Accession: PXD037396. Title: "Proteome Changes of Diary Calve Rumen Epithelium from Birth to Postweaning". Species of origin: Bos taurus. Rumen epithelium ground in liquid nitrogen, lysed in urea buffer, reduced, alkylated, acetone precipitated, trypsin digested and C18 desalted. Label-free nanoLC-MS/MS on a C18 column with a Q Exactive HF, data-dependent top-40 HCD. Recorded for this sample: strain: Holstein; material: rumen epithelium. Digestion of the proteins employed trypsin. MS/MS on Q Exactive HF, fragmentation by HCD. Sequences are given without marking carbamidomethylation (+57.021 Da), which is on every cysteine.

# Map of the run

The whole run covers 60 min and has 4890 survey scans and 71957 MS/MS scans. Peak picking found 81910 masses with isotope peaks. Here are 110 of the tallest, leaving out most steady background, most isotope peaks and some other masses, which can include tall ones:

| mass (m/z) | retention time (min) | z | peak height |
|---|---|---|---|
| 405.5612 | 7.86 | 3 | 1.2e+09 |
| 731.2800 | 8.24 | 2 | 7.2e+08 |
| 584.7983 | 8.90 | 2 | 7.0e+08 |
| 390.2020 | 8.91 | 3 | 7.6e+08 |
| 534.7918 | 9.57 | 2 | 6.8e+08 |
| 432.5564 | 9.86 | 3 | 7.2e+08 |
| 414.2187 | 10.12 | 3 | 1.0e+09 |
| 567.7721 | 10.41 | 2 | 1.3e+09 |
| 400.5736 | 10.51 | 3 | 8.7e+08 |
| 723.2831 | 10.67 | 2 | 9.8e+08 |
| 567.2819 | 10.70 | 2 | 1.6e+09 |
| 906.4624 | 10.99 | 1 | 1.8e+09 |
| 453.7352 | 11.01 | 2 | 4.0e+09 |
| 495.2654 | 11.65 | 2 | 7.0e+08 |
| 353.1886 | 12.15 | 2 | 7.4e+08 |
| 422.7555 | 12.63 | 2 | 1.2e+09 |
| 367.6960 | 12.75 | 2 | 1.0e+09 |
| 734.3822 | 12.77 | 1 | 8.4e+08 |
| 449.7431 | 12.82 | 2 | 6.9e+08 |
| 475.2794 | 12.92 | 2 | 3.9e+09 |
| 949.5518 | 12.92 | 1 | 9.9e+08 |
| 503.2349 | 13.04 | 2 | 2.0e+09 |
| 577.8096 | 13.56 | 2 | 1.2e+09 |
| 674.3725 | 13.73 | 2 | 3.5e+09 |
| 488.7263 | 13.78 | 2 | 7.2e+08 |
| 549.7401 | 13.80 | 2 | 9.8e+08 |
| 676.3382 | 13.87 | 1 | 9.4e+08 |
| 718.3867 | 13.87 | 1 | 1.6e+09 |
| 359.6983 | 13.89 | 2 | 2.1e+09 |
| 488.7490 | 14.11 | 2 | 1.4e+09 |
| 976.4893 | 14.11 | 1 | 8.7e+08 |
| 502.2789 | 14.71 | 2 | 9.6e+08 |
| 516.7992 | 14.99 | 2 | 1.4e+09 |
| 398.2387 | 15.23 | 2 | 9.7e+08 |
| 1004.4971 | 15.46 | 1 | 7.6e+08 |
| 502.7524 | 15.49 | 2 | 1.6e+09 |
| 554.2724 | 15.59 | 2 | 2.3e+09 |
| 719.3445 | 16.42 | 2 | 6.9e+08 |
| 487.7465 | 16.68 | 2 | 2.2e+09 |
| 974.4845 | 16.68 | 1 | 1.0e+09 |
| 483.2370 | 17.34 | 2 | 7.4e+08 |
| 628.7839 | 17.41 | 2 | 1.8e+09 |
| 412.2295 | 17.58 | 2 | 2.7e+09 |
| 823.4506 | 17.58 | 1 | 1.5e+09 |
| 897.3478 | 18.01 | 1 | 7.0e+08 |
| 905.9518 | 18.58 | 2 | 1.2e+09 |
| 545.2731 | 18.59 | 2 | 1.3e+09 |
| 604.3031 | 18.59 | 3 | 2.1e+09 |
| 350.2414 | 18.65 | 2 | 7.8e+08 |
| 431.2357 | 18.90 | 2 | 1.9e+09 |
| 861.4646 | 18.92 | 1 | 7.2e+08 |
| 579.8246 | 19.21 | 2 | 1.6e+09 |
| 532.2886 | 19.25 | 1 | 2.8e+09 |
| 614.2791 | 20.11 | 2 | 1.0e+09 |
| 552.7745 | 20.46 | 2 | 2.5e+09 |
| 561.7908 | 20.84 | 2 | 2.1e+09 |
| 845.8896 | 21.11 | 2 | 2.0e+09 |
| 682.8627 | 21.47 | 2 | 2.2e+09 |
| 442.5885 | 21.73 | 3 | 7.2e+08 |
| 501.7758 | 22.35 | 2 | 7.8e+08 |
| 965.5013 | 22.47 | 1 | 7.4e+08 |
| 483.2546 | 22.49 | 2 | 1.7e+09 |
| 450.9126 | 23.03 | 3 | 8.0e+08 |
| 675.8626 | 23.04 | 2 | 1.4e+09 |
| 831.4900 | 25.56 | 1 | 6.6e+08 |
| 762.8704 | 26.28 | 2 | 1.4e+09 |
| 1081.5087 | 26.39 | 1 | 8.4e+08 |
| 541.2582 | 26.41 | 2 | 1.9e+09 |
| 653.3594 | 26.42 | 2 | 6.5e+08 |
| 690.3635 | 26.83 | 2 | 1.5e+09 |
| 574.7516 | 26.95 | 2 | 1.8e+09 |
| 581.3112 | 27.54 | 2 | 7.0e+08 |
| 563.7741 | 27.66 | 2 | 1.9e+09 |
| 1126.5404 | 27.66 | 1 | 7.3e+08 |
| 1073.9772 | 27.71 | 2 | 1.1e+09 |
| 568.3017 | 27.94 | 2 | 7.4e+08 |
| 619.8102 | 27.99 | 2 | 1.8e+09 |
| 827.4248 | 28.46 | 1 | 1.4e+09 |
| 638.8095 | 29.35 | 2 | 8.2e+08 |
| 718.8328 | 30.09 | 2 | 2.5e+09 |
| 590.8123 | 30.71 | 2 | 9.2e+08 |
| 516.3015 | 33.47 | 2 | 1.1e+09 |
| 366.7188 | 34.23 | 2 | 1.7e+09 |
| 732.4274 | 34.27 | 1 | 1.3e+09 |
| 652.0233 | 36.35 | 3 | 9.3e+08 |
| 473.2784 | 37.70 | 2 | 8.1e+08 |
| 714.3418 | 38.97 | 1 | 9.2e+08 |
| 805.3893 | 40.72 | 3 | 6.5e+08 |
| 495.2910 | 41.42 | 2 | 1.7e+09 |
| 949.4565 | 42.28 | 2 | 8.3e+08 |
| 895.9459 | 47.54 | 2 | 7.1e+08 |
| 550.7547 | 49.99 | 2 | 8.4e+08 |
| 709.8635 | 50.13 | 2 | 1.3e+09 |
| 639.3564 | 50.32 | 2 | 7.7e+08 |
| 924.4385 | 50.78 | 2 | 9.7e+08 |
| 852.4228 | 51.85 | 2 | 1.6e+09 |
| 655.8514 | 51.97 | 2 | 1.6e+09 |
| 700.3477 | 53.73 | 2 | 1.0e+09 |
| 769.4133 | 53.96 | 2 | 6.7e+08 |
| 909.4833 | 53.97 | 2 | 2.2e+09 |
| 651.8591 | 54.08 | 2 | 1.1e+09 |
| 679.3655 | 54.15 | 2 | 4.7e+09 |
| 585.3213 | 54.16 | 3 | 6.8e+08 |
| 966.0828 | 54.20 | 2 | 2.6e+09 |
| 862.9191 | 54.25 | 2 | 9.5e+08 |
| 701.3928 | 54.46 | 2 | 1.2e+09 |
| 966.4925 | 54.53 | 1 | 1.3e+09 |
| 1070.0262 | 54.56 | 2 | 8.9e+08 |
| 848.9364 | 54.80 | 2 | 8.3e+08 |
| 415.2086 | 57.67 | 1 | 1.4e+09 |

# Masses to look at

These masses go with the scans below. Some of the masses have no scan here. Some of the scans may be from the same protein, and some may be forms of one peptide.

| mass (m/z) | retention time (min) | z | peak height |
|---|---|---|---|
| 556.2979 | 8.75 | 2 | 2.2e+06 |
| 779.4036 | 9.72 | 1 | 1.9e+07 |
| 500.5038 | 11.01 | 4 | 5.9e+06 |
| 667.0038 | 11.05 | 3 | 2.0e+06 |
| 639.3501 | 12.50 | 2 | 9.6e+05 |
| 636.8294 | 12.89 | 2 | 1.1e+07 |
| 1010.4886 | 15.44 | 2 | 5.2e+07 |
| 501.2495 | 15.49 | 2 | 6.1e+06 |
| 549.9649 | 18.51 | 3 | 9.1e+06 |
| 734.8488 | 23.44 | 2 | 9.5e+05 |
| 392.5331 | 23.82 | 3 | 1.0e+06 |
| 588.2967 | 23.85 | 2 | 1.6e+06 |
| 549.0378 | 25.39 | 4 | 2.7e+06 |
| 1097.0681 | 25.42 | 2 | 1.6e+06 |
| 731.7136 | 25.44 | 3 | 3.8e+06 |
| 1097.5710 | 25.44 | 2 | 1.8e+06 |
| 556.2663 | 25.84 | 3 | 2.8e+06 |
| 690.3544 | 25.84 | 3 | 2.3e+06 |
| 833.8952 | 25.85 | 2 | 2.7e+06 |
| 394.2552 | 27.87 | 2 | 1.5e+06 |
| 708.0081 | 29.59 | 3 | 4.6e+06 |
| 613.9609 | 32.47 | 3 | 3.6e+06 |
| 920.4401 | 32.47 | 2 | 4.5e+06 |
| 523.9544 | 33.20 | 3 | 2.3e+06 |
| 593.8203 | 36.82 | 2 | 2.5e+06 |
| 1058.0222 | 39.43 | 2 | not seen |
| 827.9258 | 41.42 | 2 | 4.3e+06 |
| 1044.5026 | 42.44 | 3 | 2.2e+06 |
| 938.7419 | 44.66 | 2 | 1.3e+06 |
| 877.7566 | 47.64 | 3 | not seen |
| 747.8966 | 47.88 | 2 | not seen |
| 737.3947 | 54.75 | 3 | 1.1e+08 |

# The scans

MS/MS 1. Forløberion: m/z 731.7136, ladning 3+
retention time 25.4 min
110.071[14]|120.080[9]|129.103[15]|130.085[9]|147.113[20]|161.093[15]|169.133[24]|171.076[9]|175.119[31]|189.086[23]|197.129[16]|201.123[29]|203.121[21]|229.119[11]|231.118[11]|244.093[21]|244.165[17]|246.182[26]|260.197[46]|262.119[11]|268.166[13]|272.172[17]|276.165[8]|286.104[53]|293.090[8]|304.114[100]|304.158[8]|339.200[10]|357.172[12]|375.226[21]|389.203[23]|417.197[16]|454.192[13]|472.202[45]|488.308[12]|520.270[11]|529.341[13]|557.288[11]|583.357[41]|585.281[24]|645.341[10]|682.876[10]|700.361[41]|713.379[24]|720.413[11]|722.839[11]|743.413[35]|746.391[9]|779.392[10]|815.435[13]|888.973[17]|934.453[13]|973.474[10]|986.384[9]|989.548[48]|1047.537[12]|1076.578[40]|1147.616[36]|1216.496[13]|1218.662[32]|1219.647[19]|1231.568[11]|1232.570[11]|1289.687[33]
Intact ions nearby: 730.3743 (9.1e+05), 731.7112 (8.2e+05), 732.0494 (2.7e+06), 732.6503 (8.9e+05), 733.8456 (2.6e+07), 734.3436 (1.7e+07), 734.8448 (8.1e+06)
Peak labels: 147.113 -> y1, 244.165 -> y2, 583.357 -> y5, 720.413 -> y6, 989.548 -> y9, 1076.578 -> y10, 1147.616 -> y11, 1218.662 -> y12, 1289.687 -> y13, 645.341 -> y13^2+, 743.413 -> y15^2+, 815.435 -> y17^2+, 888.973 -> y18^2+, 189.086 -> b2, 304.114 -> b3, 417.197 -> b4, 129.103 -> y1-18, 130.085 -> y1-17, 171.076 -> b2-18, 286.104 -> b3-18, 161.093 -> a2, 389.203 -> a4, 169.133 -> internal PV-28, 197.129 -> internal PV, 201.123 -> internal DI-28, 229.119 -> internal DI, 268.166 -> internal PVA, 339.200 -> internal PVAA, 110.071 -> immonium H, 120.080 -> immonium F
Plausible peptides:
  TSDIFGSPVAAASPTAHPNKPK: 99%

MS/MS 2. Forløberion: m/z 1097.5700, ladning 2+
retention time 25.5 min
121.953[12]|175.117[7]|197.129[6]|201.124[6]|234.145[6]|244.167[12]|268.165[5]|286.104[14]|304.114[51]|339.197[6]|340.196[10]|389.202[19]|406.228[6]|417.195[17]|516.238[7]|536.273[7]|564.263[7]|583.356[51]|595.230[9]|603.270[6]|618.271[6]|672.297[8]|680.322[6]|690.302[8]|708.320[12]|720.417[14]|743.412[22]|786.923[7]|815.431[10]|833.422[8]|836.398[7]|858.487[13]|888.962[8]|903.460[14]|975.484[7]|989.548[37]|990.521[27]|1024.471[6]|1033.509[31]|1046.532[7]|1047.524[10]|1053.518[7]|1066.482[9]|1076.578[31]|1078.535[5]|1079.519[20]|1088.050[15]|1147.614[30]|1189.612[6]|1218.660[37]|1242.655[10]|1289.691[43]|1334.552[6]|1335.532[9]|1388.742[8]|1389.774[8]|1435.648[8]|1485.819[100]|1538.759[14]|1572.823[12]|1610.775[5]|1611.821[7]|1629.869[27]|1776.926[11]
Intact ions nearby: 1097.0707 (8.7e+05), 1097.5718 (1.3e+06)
Peak labels: 244.167 -> y2, 583.356 -> y5, 720.417 -> y6, 989.548 -> y9, 1076.578 -> y10, 1147.614 -> y11, 1218.660 -> y12, 1289.691 -> y13, 1388.742 -> y14, 1485.819 -> y15, 743.412 -> y15^2+, 1572.823 -> y16, 786.923 -> y16^2+, 1629.869 -> y17, 815.431 -> y17^2+, 1776.926 -> y18, 888.962 -> y18^2+, 304.114 -> b3, 417.195 -> b4, 564.263 -> b5, 708.320 -> b7, 975.484 -> b10, 1046.532 -> b11, 1610.775 -> b17, 286.104 -> b3-18, 603.270 -> b6-18, 690.302 -> b7-18, 389.202 -> a4, 536.273 -> a5, 680.322 -> a7, 1088.050 -> p-18^2+, 197.129 -> internal PV, 268.165 -> internal PVA, 340.196 -> internal PNK
Plausible peptides:
  TSDIFGSPVAAASPTAHPNKPK isolated at M+1: 99%

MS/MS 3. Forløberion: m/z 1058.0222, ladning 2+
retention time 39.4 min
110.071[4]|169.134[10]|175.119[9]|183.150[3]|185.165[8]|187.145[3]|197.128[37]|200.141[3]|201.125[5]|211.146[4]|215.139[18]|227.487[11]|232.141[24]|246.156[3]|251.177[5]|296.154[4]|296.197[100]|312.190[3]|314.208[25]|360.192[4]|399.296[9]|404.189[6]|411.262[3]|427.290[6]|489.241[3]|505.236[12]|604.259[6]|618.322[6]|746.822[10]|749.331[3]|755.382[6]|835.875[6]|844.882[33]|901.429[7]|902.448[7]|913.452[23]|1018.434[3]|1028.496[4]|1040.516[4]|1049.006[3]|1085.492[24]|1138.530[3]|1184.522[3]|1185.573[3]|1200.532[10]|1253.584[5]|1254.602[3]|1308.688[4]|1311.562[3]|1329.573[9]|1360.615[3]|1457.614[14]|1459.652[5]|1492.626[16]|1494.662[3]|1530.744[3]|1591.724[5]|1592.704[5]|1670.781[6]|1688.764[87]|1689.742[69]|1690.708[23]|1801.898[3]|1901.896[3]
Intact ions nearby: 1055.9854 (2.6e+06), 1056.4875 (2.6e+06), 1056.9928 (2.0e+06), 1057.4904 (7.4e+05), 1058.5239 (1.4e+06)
Peak labels: 175.119 -> y1, 232.141 -> y2, 404.189 -> y4, 505.236 -> y5, 618.322 -> y6, 755.382 -> y7, 913.452 -> y9, 1028.496 -> y10, 1085.492 -> y11, 1200.532 -> y12, 1329.573 -> y13, 1492.626 -> y14, 746.822 -> y14^2+, 1591.724 -> y15, 1688.764 -> y16, 844.882 -> y16^2+, 901.429 -> y17^2+, 215.139 -> b2, 314.208 -> b3, 427.290 -> b4, 1311.562 -> y13-18, 835.875 -> y16-18^2+, 197.128 -> b2-18, 296.197 -> b3-18, 187.145 -> a2, 399.296 -> a4, 1049.006 -> p-18^2+, 183.150 -> internal IP-28, 201.125 -> internal TV, 211.146 -> internal IP, 360.192 -> internal PVY, 411.262 -> internal TVIP, 604.259 -> internal PVYED, 110.071 -> immonium H
Plausible peptides:
  ITVIPVYEDGDGTHLTGN(+0.98)GR: 98%

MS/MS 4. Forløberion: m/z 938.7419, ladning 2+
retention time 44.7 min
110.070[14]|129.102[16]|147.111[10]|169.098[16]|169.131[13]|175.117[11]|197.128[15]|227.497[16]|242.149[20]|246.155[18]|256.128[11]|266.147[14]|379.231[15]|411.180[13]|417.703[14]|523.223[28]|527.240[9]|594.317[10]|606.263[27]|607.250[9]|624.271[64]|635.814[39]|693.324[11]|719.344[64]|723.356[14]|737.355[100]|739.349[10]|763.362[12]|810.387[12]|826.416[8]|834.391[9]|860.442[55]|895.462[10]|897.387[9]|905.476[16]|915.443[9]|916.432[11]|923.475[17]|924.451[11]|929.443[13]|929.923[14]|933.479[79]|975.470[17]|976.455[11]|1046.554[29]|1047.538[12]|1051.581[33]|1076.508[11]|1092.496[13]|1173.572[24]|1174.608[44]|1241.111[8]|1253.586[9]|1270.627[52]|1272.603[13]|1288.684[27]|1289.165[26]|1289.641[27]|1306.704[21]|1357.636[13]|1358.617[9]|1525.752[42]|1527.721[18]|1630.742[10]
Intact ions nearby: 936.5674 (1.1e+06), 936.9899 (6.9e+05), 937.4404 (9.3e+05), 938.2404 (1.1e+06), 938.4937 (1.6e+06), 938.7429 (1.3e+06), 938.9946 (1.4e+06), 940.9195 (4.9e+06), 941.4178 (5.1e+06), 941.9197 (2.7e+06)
Peak labels: nothing assigned
Plausible peptides: unknown

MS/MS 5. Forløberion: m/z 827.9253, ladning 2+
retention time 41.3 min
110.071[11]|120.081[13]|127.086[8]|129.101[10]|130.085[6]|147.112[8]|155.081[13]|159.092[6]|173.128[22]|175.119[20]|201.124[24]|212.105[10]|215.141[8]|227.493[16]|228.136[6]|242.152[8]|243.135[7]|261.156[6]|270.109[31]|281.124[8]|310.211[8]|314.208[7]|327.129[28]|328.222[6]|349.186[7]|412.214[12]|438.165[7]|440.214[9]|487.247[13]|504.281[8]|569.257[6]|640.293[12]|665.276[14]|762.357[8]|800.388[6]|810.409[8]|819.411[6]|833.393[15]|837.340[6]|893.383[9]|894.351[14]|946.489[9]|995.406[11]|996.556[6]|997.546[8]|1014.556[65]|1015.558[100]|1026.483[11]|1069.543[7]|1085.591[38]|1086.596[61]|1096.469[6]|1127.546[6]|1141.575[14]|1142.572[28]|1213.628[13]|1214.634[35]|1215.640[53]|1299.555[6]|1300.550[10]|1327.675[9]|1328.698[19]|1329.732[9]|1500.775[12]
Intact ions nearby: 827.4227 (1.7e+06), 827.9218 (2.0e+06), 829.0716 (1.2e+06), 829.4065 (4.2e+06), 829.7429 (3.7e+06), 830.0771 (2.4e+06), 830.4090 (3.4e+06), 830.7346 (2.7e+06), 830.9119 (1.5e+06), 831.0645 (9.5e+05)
Peak labels: 175.119 -> y1, 504.281 -> y4, 1014.556 -> y9, 1085.591 -> y10, 1214.634 -> y11, 155.081 -> b2, 212.105 -> b3, 327.129 -> b4, 440.214 -> b5, 569.257 -> b6, 640.293 -> b7, 487.247 -> y4-17, 996.556 -> y9-18, 127.086 -> a2, 270.109 -> internal PGD, 1015.558 -> y9 isotope, 1086.596 -> y10 isotope, 1215.640 -> y11 isotope
Plausible peptides:
  GPGDLEAPSNLVLSER isolated at M+1: 90%

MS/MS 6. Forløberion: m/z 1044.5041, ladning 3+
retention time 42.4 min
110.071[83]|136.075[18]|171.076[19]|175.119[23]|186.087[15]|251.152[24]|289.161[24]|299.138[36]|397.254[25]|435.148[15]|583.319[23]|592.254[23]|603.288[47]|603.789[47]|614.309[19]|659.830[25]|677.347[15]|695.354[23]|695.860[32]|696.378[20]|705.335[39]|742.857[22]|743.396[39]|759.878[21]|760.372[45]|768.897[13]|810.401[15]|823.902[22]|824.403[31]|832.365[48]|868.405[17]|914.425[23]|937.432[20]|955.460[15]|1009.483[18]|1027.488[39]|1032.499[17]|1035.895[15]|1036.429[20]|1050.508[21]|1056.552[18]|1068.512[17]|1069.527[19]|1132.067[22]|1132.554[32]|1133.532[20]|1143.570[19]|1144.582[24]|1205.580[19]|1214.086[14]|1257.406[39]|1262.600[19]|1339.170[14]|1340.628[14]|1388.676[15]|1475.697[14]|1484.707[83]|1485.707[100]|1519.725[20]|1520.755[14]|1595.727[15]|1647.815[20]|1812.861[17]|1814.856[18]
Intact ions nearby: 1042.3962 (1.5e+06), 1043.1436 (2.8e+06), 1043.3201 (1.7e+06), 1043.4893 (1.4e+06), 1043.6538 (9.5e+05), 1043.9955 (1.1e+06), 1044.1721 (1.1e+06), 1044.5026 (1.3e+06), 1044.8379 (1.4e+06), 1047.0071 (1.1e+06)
Peak labels: 397.254 -> y3, 583.319 -> y5, 1056.552 -> y9, 1143.570 -> y10, 1484.707 -> y13, 742.857 -> y13^2+, 1812.861 -> y16, 1132.067 -> y20^2+, 592.254 -> b4, 705.335 -> b5, 868.405 -> b6, 1068.512 -> b8, 1205.580 -> b9, 603.288 -> b9^2+, 659.830 -> b10^2+, 695.354 -> b11^2+, 759.878 -> b12^2+, 823.902 -> b13^2+, 1595.727 -> y14-17, 1475.697 -> y25-17^2+, 937.432 -> b7-18, 1050.508 -> b8-18, 299.138 -> a2, 251.152 -> internal HL, 110.071 -> immonium H, 136.075 -> immonium Y, 603.789 -> b9^2+ isotope, 695.860 -> b11^2+ isotope, 824.403 -> b13^2+ isotope, 1144.582 -> y10 isotope, 1485.707 -> y13 isotope
Plausible peptides:
  YYQHLYSIHLAEQPEDSTMQLADHIK isolated at M+1: 80%

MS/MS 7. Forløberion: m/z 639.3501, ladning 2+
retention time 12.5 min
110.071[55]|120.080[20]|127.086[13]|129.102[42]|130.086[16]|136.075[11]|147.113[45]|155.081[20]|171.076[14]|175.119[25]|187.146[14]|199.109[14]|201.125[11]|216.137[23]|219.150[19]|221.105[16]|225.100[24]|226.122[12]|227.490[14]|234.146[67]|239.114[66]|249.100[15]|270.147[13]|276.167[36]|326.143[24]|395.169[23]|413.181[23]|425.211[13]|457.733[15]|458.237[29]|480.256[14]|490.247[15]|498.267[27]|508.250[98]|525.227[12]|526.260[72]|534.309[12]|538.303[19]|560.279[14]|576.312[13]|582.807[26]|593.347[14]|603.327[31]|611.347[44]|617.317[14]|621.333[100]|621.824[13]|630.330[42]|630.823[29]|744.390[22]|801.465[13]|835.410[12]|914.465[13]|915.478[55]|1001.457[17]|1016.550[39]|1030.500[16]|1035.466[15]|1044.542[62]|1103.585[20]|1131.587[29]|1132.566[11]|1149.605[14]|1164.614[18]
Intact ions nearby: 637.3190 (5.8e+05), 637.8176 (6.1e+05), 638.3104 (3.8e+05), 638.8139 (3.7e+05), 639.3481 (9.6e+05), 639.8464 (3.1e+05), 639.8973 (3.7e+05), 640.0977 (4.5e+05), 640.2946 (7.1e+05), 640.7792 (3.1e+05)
Peak labels: 147.113 -> y1, 234.146 -> y2, 744.390 -> y8, 1164.614 -> y11, 582.807 -> y11^2+, 534.309 -> b4, 801.465 -> b7, 1044.542 -> b10, 1131.587 -> b11, 129.102 -> y1-18, 130.086 -> y1-17, 216.137 -> y2-18, 187.146 -> a2, 1016.550 -> a10, 1103.585 -> a11, 136.075 -> immonium Y
Plausible peptides:
  ITYRPVAGGESK: 90%

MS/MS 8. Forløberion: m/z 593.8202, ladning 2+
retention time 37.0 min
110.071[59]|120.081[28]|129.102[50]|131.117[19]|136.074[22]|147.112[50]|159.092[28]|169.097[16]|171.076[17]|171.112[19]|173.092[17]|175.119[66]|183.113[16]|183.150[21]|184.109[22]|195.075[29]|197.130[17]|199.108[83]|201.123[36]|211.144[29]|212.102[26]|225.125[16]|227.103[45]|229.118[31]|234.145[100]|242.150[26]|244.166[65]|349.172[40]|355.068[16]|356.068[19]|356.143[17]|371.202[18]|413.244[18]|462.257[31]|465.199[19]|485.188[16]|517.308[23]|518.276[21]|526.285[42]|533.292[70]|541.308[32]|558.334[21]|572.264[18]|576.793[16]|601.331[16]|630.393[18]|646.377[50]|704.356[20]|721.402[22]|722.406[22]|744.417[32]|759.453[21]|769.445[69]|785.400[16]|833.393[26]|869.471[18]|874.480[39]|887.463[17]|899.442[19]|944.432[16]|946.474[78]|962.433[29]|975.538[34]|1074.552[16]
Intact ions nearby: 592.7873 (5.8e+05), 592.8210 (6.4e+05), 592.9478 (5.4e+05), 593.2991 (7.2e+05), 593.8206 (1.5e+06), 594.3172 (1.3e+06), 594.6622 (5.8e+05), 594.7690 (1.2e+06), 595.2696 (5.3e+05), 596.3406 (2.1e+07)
Peak labels: 147.112 -> y1, 234.145 -> y2, 349.172 -> y3, 462.257 -> y4, 533.292 -> y5, 646.377 -> y6, 759.453 -> y7, 874.480 -> y8, 975.538 -> y9, 212.102 -> b2, 129.102 -> y1-18, 195.075 -> b2-17, 184.109 -> a2
Plausible peptides:
  NPTDLLAIDSK: 99%

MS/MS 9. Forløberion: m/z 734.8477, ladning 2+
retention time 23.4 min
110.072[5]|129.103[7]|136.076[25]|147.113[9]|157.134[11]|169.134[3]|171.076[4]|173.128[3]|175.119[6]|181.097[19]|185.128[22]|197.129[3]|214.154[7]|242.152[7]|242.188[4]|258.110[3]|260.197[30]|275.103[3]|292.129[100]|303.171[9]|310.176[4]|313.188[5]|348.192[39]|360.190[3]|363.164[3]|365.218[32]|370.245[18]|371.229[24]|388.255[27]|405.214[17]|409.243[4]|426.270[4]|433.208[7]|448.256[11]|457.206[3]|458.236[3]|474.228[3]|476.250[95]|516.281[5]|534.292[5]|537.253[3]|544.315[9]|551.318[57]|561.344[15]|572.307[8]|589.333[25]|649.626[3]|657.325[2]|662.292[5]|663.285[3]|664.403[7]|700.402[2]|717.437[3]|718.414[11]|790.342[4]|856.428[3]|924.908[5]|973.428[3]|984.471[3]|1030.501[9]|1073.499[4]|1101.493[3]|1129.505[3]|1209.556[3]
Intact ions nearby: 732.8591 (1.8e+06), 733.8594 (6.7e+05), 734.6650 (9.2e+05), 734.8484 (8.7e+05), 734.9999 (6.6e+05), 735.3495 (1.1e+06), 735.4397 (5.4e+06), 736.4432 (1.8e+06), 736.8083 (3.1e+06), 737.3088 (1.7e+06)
Peak labels: 147.113 -> y1, 310.176 -> y2, 856.428 -> y7, 984.471 -> y8, 129.103 -> y1-18, 110.072 -> immonium H, 136.076 -> immonium Y
Plausible peptides:
  AEFHQSIMSQYK: 90%

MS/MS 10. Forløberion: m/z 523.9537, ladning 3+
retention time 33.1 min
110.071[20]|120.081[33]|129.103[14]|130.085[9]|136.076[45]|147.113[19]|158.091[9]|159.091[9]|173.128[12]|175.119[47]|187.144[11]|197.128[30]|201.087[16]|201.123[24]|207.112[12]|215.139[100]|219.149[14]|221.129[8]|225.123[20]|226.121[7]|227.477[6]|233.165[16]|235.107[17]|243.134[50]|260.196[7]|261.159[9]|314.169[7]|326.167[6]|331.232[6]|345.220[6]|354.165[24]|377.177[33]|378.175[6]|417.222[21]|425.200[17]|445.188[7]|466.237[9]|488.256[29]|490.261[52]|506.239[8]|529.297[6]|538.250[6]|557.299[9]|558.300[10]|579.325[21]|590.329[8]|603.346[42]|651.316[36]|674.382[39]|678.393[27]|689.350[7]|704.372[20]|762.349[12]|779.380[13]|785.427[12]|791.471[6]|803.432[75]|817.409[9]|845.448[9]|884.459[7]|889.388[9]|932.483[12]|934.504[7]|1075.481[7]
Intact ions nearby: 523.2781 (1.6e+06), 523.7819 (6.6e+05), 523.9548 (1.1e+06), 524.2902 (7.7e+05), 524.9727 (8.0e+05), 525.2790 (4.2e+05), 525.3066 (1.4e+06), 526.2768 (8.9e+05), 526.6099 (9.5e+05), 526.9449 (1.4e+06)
Peak labels: 175.119 -> y1, 417.222 -> y4, 488.256 -> y5, 651.316 -> y6, 326.167 -> y6^2+, 779.380 -> y7, 215.139 -> b2, 466.237 -> b4, 579.325 -> b5, 678.393 -> b6, 791.471 -> b7, 158.091 -> y1-17, 762.349 -> y7-17, 197.128 -> b2-18, 187.144 -> a2, 785.427 -> p^2+, 110.071 -> immonium H, 136.076 -> immonium Y
Plausible peptides:
  TLHNLVIQYAGQGR: 99%
Likely co-fragmented peptide: ELEALISDR [z=2] - 243.134 -> b2, 377.177 -> y3, 490.261 -> y4, 603.346 -> y5, 674.382 -> y6

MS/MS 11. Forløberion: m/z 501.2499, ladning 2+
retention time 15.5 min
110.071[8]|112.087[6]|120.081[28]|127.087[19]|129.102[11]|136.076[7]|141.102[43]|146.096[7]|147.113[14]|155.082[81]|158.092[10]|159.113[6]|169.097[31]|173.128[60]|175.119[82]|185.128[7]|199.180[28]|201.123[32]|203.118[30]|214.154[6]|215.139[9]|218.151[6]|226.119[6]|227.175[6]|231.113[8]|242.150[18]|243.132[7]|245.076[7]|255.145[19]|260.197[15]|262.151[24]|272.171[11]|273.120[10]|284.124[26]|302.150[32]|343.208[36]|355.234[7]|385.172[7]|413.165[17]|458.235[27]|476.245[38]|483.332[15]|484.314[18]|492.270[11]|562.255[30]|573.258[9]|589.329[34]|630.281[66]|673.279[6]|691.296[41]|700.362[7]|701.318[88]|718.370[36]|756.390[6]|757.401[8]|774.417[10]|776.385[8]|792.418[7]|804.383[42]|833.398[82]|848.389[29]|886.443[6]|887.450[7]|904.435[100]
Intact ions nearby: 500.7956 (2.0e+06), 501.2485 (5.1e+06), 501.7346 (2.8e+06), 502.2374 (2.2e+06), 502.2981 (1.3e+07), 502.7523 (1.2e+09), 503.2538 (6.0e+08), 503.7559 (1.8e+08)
Peak labels: 175.119 -> y1, 476.245 -> y4, 589.329 -> y5, 718.370 -> y6, 833.398 -> y7, 904.435 -> y8, 169.097 -> b2, 284.124 -> b3, 413.165 -> b4, 158.092 -> y1-17, 273.120 -> y2-17, 458.235 -> y4-18, 700.362 -> y6-18, 141.102 -> a2, 385.172 -> a4, 112.087 -> immonium R-17
Plausible peptides:
  PADEISVDR: 99%

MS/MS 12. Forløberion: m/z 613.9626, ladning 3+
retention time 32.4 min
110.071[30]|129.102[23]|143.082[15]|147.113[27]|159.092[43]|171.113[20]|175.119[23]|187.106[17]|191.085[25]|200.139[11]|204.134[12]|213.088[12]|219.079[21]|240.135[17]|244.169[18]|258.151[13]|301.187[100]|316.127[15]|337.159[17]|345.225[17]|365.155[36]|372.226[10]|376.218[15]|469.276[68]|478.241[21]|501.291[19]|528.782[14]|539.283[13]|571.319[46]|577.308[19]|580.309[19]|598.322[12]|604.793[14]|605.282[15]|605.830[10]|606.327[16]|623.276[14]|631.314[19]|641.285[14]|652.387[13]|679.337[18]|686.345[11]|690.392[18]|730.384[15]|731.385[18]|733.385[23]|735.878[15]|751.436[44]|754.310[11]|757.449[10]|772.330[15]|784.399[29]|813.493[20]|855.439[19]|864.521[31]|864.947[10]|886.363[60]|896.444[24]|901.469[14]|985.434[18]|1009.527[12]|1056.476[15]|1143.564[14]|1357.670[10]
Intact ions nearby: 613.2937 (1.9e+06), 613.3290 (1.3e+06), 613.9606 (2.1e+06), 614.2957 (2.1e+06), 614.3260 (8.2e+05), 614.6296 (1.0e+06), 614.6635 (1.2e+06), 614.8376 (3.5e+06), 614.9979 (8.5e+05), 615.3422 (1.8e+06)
Peak labels: 147.113 -> y1, 204.134 -> y2, 301.187 -> y3, 372.226 -> y4, 469.276 -> y5, 598.322 -> y6, 784.399 -> y7, 855.439 -> y8, 641.285 -> b6, 772.330 -> b7, 886.363 -> b8, 985.434 -> b9, 1056.476 -> b10, 129.102 -> y1-18, 580.309 -> y6-18, 623.276 -> b6-18, 754.310 -> b7-18, 187.106 -> a2, 110.071 -> immonium H, 159.092 -> immonium W
Plausible peptides:
  DVTHSTMNVAWEPAPGK: 99%
Likely co-fragmented peptide: IGSLIDVNQSKDPEGLR [z=3] - 171.113 -> b2, 175.119 -> y1, 345.225 -> y3, 571.319 -> y5, 686.345 -> y6, 901.469 -> y8, 1357.670 -> y12

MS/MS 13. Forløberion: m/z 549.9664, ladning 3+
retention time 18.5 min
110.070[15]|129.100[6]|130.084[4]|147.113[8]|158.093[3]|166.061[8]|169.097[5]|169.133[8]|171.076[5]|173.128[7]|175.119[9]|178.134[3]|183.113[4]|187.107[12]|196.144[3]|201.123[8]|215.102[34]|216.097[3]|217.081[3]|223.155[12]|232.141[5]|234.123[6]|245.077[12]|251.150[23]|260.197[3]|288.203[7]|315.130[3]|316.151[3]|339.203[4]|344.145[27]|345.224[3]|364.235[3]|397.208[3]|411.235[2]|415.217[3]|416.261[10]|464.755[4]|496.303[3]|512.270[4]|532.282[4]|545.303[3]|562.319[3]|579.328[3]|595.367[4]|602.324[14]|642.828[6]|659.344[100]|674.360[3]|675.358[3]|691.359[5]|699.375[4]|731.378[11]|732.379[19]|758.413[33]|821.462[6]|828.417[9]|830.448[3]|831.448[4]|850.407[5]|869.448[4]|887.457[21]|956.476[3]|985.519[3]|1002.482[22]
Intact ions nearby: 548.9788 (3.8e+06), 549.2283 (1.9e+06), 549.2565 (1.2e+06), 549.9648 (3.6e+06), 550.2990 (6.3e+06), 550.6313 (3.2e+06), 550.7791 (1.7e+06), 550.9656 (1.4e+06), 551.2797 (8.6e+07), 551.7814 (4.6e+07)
Peak labels: 147.113 -> y1, 260.197 -> y2, 562.319 -> y5, 691.359 -> y6, 828.417 -> y7, 956.476 -> y8, 642.828 -> y11^2+, 699.375 -> y12^2+, 512.270 -> y13^3+, 251.150 -> b2, 364.235 -> b3, 579.328 -> b5, 130.084 -> y1-17, 545.303 -> y5-17, 223.155 -> a2, 110.070 -> immonium H
Plausible peptides:
  LHISQLQHENSTLK: 99%

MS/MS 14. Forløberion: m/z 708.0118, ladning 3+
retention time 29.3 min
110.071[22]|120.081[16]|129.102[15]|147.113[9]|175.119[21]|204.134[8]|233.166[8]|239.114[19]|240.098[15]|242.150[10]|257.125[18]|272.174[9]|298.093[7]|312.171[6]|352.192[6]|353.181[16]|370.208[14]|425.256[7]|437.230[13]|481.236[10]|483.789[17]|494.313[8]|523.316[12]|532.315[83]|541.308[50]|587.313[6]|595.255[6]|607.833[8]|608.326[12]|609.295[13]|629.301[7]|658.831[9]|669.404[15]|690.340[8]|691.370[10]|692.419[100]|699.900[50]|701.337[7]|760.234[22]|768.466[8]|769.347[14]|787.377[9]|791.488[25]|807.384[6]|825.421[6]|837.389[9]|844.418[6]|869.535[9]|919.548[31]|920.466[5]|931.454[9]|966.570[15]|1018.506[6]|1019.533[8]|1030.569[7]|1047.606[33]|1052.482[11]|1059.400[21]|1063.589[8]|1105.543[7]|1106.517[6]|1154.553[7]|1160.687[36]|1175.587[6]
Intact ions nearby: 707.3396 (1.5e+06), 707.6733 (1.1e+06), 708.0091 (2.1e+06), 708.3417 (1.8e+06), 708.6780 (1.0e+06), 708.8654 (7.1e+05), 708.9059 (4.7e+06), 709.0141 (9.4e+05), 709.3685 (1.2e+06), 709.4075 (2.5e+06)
Peak labels: 175.119 -> y1, 541.308 -> y5, 669.404 -> y6, 768.466 -> y7, 966.570 -> y9, 483.789 -> y9^2+, 532.315 -> y10^2+, 437.230 -> b3, 1059.400 -> b8, 272.174 -> a2, 110.071 -> immonium H
Plausible peptides:
  WLHCMTDDPPTVKPPTAR: 90%

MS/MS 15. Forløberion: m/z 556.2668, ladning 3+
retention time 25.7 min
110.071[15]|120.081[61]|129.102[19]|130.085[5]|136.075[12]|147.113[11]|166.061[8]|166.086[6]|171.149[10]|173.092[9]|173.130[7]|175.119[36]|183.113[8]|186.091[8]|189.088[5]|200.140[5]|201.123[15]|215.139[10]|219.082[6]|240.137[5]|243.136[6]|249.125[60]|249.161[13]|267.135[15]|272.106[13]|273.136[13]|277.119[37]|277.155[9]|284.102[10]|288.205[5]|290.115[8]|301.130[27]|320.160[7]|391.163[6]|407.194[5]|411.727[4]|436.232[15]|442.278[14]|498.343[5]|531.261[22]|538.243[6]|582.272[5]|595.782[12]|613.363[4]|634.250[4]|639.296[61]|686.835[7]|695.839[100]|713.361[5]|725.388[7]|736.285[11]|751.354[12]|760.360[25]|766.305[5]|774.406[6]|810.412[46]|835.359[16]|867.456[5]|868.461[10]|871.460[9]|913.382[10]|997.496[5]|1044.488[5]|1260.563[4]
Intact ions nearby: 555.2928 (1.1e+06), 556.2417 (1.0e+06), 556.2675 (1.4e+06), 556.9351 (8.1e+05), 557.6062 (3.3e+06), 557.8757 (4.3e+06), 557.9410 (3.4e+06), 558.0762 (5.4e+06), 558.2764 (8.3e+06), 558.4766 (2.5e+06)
Peak labels: 175.119 -> y1, 288.205 -> y2, 442.278 -> y4, 531.261 -> y9^2+, 595.782 -> y10^2+, 639.296 -> y11^2+, 695.839 -> y12^2+, 760.360 -> y13^2+, 277.119 -> b2, 1044.488 -> y9-17, 1260.563 -> y11-17, 686.835 -> y12-18^2+, 751.354 -> y13-18^2+, 249.125 -> a2, 173.130 -> internal LS-28, 183.113 -> internal LS-18, 201.123 -> internal LS, 120.081 -> immonium F
Plausible peptides:
  FELSESCSERPGLR: 99%

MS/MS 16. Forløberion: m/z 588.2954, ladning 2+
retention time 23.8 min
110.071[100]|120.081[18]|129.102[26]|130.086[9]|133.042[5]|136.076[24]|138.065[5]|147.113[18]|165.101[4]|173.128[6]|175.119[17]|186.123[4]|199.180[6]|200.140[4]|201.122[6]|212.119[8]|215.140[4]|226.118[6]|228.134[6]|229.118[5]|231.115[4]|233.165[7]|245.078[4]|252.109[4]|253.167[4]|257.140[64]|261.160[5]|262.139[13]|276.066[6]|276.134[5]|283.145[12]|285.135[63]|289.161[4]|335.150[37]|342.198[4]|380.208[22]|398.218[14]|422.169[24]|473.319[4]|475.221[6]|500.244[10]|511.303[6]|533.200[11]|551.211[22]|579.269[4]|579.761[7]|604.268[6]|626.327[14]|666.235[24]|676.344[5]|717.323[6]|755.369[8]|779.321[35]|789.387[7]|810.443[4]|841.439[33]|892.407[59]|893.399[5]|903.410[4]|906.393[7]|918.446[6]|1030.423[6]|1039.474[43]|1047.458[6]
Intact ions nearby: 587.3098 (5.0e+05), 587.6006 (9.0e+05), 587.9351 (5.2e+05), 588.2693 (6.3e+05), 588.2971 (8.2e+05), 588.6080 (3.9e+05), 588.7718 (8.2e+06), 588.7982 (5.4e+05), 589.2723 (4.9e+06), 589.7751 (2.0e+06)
Peak labels: 175.119 -> y1, 335.150 -> y2, 676.344 -> y5, 906.393 -> y7, 500.244 -> b4, 841.439 -> b7, 253.167 -> b2-17, 133.042 -> immonium C(cam)
Plausible peptides:
  LRDDLLDCR: 90%
Likely co-fragmented peptide: HFILDECDK [z=2] - 147.113 -> y1, 262.139 -> y2, 285.135 -> b2, 398.218 -> b3, 422.169 -> y3, 511.303 -> b4, 551.211 -> y4, 626.327 -> b5, 666.235 -> y5, 755.369 -> b6, 779.321 -> y6, 892.407 -> y7, 1030.423 -> b8, 1039.474 -> y8

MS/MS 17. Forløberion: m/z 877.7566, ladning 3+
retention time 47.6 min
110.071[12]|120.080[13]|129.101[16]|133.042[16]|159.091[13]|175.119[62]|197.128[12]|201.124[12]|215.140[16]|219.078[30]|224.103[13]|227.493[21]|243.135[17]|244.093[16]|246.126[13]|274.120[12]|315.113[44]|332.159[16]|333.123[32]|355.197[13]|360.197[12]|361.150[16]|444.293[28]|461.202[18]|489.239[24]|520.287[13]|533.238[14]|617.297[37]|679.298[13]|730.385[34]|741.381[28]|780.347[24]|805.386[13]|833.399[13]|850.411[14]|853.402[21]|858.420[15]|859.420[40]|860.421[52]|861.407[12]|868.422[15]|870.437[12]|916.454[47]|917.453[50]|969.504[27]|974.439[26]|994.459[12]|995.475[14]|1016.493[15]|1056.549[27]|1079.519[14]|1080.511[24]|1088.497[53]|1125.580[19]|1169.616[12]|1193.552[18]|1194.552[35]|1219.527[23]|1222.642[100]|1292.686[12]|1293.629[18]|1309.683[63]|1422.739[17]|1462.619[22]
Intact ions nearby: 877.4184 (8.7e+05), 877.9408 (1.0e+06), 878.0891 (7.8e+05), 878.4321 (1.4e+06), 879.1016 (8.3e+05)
Peak labels: 175.119 -> y1, 360.197 -> y3, 489.239 -> y4, 617.297 -> y5, 730.385 -> y6, 859.420 -> y7, 974.439 -> y8, 1088.497 -> y9, 1219.527 -> y10, 1462.619 -> y12, 1080.511 -> y19^2+, 1056.549 -> b10, 1169.616 -> b11, 1193.552 -> b21^2+
Plausible peptides:
  LKETVGDLEAINEMNDELQENAR: 99%

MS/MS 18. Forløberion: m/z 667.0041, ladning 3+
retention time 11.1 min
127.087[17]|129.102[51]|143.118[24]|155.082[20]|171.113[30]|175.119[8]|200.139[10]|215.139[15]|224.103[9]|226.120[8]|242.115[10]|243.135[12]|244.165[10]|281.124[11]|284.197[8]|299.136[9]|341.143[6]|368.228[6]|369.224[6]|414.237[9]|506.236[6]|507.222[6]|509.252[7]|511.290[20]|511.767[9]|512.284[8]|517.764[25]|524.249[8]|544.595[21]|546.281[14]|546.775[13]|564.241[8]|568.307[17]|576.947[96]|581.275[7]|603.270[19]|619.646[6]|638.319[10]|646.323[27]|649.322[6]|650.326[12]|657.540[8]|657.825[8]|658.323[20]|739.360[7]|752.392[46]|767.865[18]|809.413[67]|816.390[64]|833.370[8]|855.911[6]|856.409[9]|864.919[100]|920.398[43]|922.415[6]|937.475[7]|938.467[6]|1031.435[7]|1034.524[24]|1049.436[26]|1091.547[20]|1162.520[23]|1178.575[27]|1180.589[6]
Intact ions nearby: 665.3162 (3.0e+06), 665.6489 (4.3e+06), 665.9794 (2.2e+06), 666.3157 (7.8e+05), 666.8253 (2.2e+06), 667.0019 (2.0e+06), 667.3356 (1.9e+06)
Peak labels: 175.119 -> y1, 369.224 -> y3, 511.767 -> y9^2+, 646.323 -> y12^2+, 739.360 -> y14^2+, 767.865 -> y15^2+, 816.390 -> y16^2+, 864.919 -> y17^2+, 576.947 -> y17^3+, 619.646 -> y18^3+, 368.228 -> b4, 856.409 -> y17-17^2+, 127.087 -> b3-18^2+, 855.911 -> b18-17^2+, 341.143 -> internal PGGE
Plausible peptides:
  AAKPPGGEPGDRPEEAAPPR: 90%
Likely co-fragmented peptide: AVLESDEEQGQK [z=2] - 171.113 -> b2, 284.197 -> b3, 920.398 -> y8, 1049.436 -> y9, 1162.520 -> y10

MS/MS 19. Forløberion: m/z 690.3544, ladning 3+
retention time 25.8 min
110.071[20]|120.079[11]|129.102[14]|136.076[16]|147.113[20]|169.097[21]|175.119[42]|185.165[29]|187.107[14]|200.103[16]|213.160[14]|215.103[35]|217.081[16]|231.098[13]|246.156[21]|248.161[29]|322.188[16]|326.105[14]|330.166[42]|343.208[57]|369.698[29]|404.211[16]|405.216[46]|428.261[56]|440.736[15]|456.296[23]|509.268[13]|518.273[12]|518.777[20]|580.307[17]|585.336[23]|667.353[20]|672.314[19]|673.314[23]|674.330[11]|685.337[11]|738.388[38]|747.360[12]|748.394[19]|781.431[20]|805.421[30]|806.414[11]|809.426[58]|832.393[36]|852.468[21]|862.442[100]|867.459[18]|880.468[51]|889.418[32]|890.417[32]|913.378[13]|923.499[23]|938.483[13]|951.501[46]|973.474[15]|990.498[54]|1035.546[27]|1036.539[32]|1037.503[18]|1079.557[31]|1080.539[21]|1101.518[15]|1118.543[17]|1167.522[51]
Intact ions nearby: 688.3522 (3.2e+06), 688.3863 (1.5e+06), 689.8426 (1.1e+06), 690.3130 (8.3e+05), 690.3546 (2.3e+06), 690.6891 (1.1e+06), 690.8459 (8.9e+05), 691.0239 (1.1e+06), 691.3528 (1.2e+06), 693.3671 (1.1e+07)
Peak labels: 175.119 -> y1, 246.156 -> y2, 343.208 -> y3, 456.296 -> y4, 585.336 -> y5, 748.394 -> y6, 805.421 -> y7, 862.442 -> y8, 990.498 -> y9, 667.353 -> b7, 738.388 -> b8, 369.698 -> b8^2+, 809.426 -> b9, 405.216 -> b9^2+, 880.468 -> b10, 440.736 -> b10^2+, 951.501 -> b11, 1079.557 -> b12, 973.474 -> y9-17, 806.414 -> y17-18^2+, 781.431 -> a9, 852.468 -> a10, 923.499 -> a11, 169.097 -> internal PA, 200.103 -> internal AQ, 136.076 -> immonium Y
Plausible peptides:
  RGPEAVGAAAAQQGGYEIPAR: 99%
Likely co-fragmented peptide: VDEPASSLAAYQK [z=2] - 147.113 -> y1, 215.103 -> b2, 509.268 -> y4, 580.307 -> y5, 867.459 -> y8, 1035.546 -> y10

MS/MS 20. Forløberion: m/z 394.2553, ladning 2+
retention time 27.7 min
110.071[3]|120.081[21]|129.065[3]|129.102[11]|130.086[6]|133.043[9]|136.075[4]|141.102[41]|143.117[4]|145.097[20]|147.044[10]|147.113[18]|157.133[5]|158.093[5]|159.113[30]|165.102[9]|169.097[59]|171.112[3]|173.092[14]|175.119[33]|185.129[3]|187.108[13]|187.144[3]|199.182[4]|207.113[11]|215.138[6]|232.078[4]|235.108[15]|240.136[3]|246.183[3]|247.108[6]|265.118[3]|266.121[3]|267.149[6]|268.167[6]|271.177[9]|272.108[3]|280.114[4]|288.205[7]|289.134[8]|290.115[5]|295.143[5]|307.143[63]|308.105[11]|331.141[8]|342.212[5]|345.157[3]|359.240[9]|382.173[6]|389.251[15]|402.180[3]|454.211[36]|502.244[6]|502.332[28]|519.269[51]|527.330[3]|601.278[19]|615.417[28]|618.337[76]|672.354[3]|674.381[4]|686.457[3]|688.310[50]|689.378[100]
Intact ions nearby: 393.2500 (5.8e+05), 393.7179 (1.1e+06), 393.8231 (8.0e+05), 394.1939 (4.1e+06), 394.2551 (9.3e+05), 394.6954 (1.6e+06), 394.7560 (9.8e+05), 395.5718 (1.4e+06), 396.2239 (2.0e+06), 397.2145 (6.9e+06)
Peak labels: 175.119 -> y1, 288.205 -> y2, 389.251 -> y3, 502.332 -> y4, 615.417 -> y5, 686.457 -> y6, 173.092 -> b2, 158.093 -> y1-17, 271.177 -> y2-17, 268.167 -> b3-18, 145.097 -> a2
Plausible peptides:
  TAIITLR: 98%

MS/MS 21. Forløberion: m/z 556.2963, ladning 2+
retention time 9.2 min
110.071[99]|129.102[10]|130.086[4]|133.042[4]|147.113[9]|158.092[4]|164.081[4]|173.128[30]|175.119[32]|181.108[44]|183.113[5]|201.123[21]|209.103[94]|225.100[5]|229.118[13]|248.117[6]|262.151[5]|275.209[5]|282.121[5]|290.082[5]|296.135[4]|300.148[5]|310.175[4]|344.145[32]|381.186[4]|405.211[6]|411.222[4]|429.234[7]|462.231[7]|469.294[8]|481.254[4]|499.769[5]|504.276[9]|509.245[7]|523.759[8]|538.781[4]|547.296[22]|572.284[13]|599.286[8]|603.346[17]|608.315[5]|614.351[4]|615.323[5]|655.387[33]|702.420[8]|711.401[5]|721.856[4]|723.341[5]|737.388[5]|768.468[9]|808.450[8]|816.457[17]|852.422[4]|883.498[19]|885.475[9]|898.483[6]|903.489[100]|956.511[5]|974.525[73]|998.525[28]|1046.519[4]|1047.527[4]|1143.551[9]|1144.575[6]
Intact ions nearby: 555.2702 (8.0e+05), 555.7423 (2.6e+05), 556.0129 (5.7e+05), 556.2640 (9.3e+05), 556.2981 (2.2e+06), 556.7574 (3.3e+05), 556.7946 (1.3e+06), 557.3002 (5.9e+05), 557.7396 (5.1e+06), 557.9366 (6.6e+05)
Peak labels: 175.119 -> y1, 405.211 -> y3, 504.276 -> y4, 603.346 -> y5, 702.420 -> y6, 816.457 -> y7, 903.489 -> y8, 974.525 -> y9, 209.103 -> b2, 296.135 -> b3, 509.245 -> b5, 608.315 -> b6, 158.092 -> y1-17, 885.475 -> y8-18, 956.511 -> y9-18, 181.108 -> a2, 481.254 -> a5, 547.296 -> p-18^2+, 173.128 -> internal VT-28, 183.113 -> internal VT-18, 201.123 -> internal VT, 429.234 -> internal VVTE, 110.071 -> immonium H
Plausible peptides:
  HASNVVVTER: 99%

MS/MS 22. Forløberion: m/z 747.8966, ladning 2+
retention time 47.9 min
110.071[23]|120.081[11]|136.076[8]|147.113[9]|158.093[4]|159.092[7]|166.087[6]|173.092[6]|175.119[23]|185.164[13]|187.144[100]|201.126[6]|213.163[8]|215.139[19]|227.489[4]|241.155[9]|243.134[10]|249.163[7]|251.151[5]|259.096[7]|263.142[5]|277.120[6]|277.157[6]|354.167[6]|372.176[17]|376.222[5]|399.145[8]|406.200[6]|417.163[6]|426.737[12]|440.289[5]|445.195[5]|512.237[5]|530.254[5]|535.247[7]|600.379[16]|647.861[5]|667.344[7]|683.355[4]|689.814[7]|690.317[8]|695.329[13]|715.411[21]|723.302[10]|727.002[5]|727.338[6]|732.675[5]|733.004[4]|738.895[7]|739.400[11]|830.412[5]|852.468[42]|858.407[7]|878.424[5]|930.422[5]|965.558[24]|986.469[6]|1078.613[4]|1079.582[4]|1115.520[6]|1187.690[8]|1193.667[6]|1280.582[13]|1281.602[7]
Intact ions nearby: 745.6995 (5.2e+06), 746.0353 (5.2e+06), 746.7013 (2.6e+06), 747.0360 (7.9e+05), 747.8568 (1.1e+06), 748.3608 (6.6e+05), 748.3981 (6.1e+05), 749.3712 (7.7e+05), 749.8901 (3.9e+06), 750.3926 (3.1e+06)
Peak labels: 175.119 -> y1, 600.379 -> y5, 715.411 -> y6, 852.468 -> y7, 426.737 -> y7^2+, 965.558 -> y8, 1193.667 -> y10, 647.861 -> y11^2+, 417.163 -> b4, 530.254 -> b5, 158.093 -> y1-17, 399.145 -> b4-18, 512.237 -> b5-18, 173.092 -> a2, 738.895 -> p-18^2+, 110.071 -> immonium H, 739.400 -> p-18^2+ isotope
Plausible peptides:
  EATDLLHDALQIR: 99%

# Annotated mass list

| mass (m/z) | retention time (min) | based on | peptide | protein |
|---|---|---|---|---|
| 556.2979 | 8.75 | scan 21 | HASNVVVTER | DSG1 |
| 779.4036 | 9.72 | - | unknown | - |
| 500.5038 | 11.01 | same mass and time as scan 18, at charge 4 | AAKPPGGEPGDRPEEAAPPR | JPT2 |
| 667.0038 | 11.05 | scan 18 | AAKPPGGEPGDRPEEAAPPR | JPT2 |
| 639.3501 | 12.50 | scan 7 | ITYRPVAGGESK | COL12A1 |
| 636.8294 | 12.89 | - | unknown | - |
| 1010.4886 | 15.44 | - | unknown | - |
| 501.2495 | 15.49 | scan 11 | PADEISVDR | FSCN1 |
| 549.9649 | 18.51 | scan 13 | LHISQLQHENSTLK | DCTN1 |
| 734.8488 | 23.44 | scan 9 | AEFHQSIMSQYK | DSG1 |
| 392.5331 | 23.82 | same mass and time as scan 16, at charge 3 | LRDDLLDCR | EMILIN3 |
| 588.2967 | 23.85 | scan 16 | LRDDLLDCR | EMILIN3 |
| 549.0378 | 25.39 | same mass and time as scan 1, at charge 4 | TSDIFGSPVAAASPTAHPNKPK | JPT2 |
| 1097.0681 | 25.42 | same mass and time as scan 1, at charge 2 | TSDIFGSPVAAASPTAHPNKPK | JPT2 |
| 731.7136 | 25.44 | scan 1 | TSDIFGSPVAAASPTAHPNKPK | JPT2 |
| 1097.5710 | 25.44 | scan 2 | TSDIFGSPVAAASPTAHPNKPK isolated at M+1 | JPT2 |
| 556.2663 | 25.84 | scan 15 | FELSESCSERPGLR | DCTN1 |
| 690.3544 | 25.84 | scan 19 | RGPEAVGAAAAQQGGYEIPAR | KLC3 |
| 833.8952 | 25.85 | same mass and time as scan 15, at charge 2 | FELSESCSERPGLR | DCTN1 |
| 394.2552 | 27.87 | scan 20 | TAIITLR | DSG1 |
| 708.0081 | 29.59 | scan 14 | WLHCMTDDPPTVKPPTAR | NDUFA12 |
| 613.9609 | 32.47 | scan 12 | DVTHSTMNVAWEPAPGK | COL12A1 |
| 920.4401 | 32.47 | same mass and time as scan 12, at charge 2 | DVTHSTMNVAWEPAPGK | COL12A1 |
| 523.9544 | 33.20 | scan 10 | TLHNLVIQYAGQGR | KLC3 |
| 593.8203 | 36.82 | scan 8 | NPTDLLAIDSK | DSG1 |
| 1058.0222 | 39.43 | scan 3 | ITVIPVYEDGDGTHLTGN(+0.98)GR | COL12A1 |
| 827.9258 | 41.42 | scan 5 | GPGDLEAPSNLVLSER isolated at M+1 | COL12A1 |
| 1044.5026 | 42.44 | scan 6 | YYQHLYSIHLAEQPEDSTMQLADHIK isolated at M+1 (uncertain) | DCTN1, if the peptide is right |
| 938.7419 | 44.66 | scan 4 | unknown | - |
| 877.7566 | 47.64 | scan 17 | LKETVGDLEAINEMNDELQENAR | DCTN1 |
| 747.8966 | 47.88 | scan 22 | EATDLLHDALQIR | KLC3 |
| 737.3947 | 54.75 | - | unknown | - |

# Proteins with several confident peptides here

- Scans 1, 2 and 18: 2 peptides of Jupiter microtubule associated homolog 2 (JPT2, A0A3Q1N1K0). These scans cover residues 16-35 and 88-109 of its 208 residues.
- Scans 3, 5, 7 and 12: 4 peptides of Collagen alpha-1(XII) chain (COL12A1, F1N401). These scans cover residues 755-766, 1381-1396, 1576-1592 and 2095-2114 of its 3065 residues.
- Scans 8, 9, 20 and 21: 4 peptides of Desmoglein-1 (DSG1, Q03763). These scans cover residues 355-366, 428-445 and 864-873 of its 1043 residues.
- Scans 10, 19 and 22: 3 peptides of Kinesin light chain 3 (KLC3, Q2TBQ9). These scans cover residues 186-206, 209-222 and 267-279 of its 505 residues.
- Scans 13, 15 and 17: 3 peptides of Dynactin subunit 1 (DCTN1, A0A3Q1LJA4). These scans cover residues 495-517, 668-681 and 1135-1148 of its 1314 residues. Scan 6 may belong here too.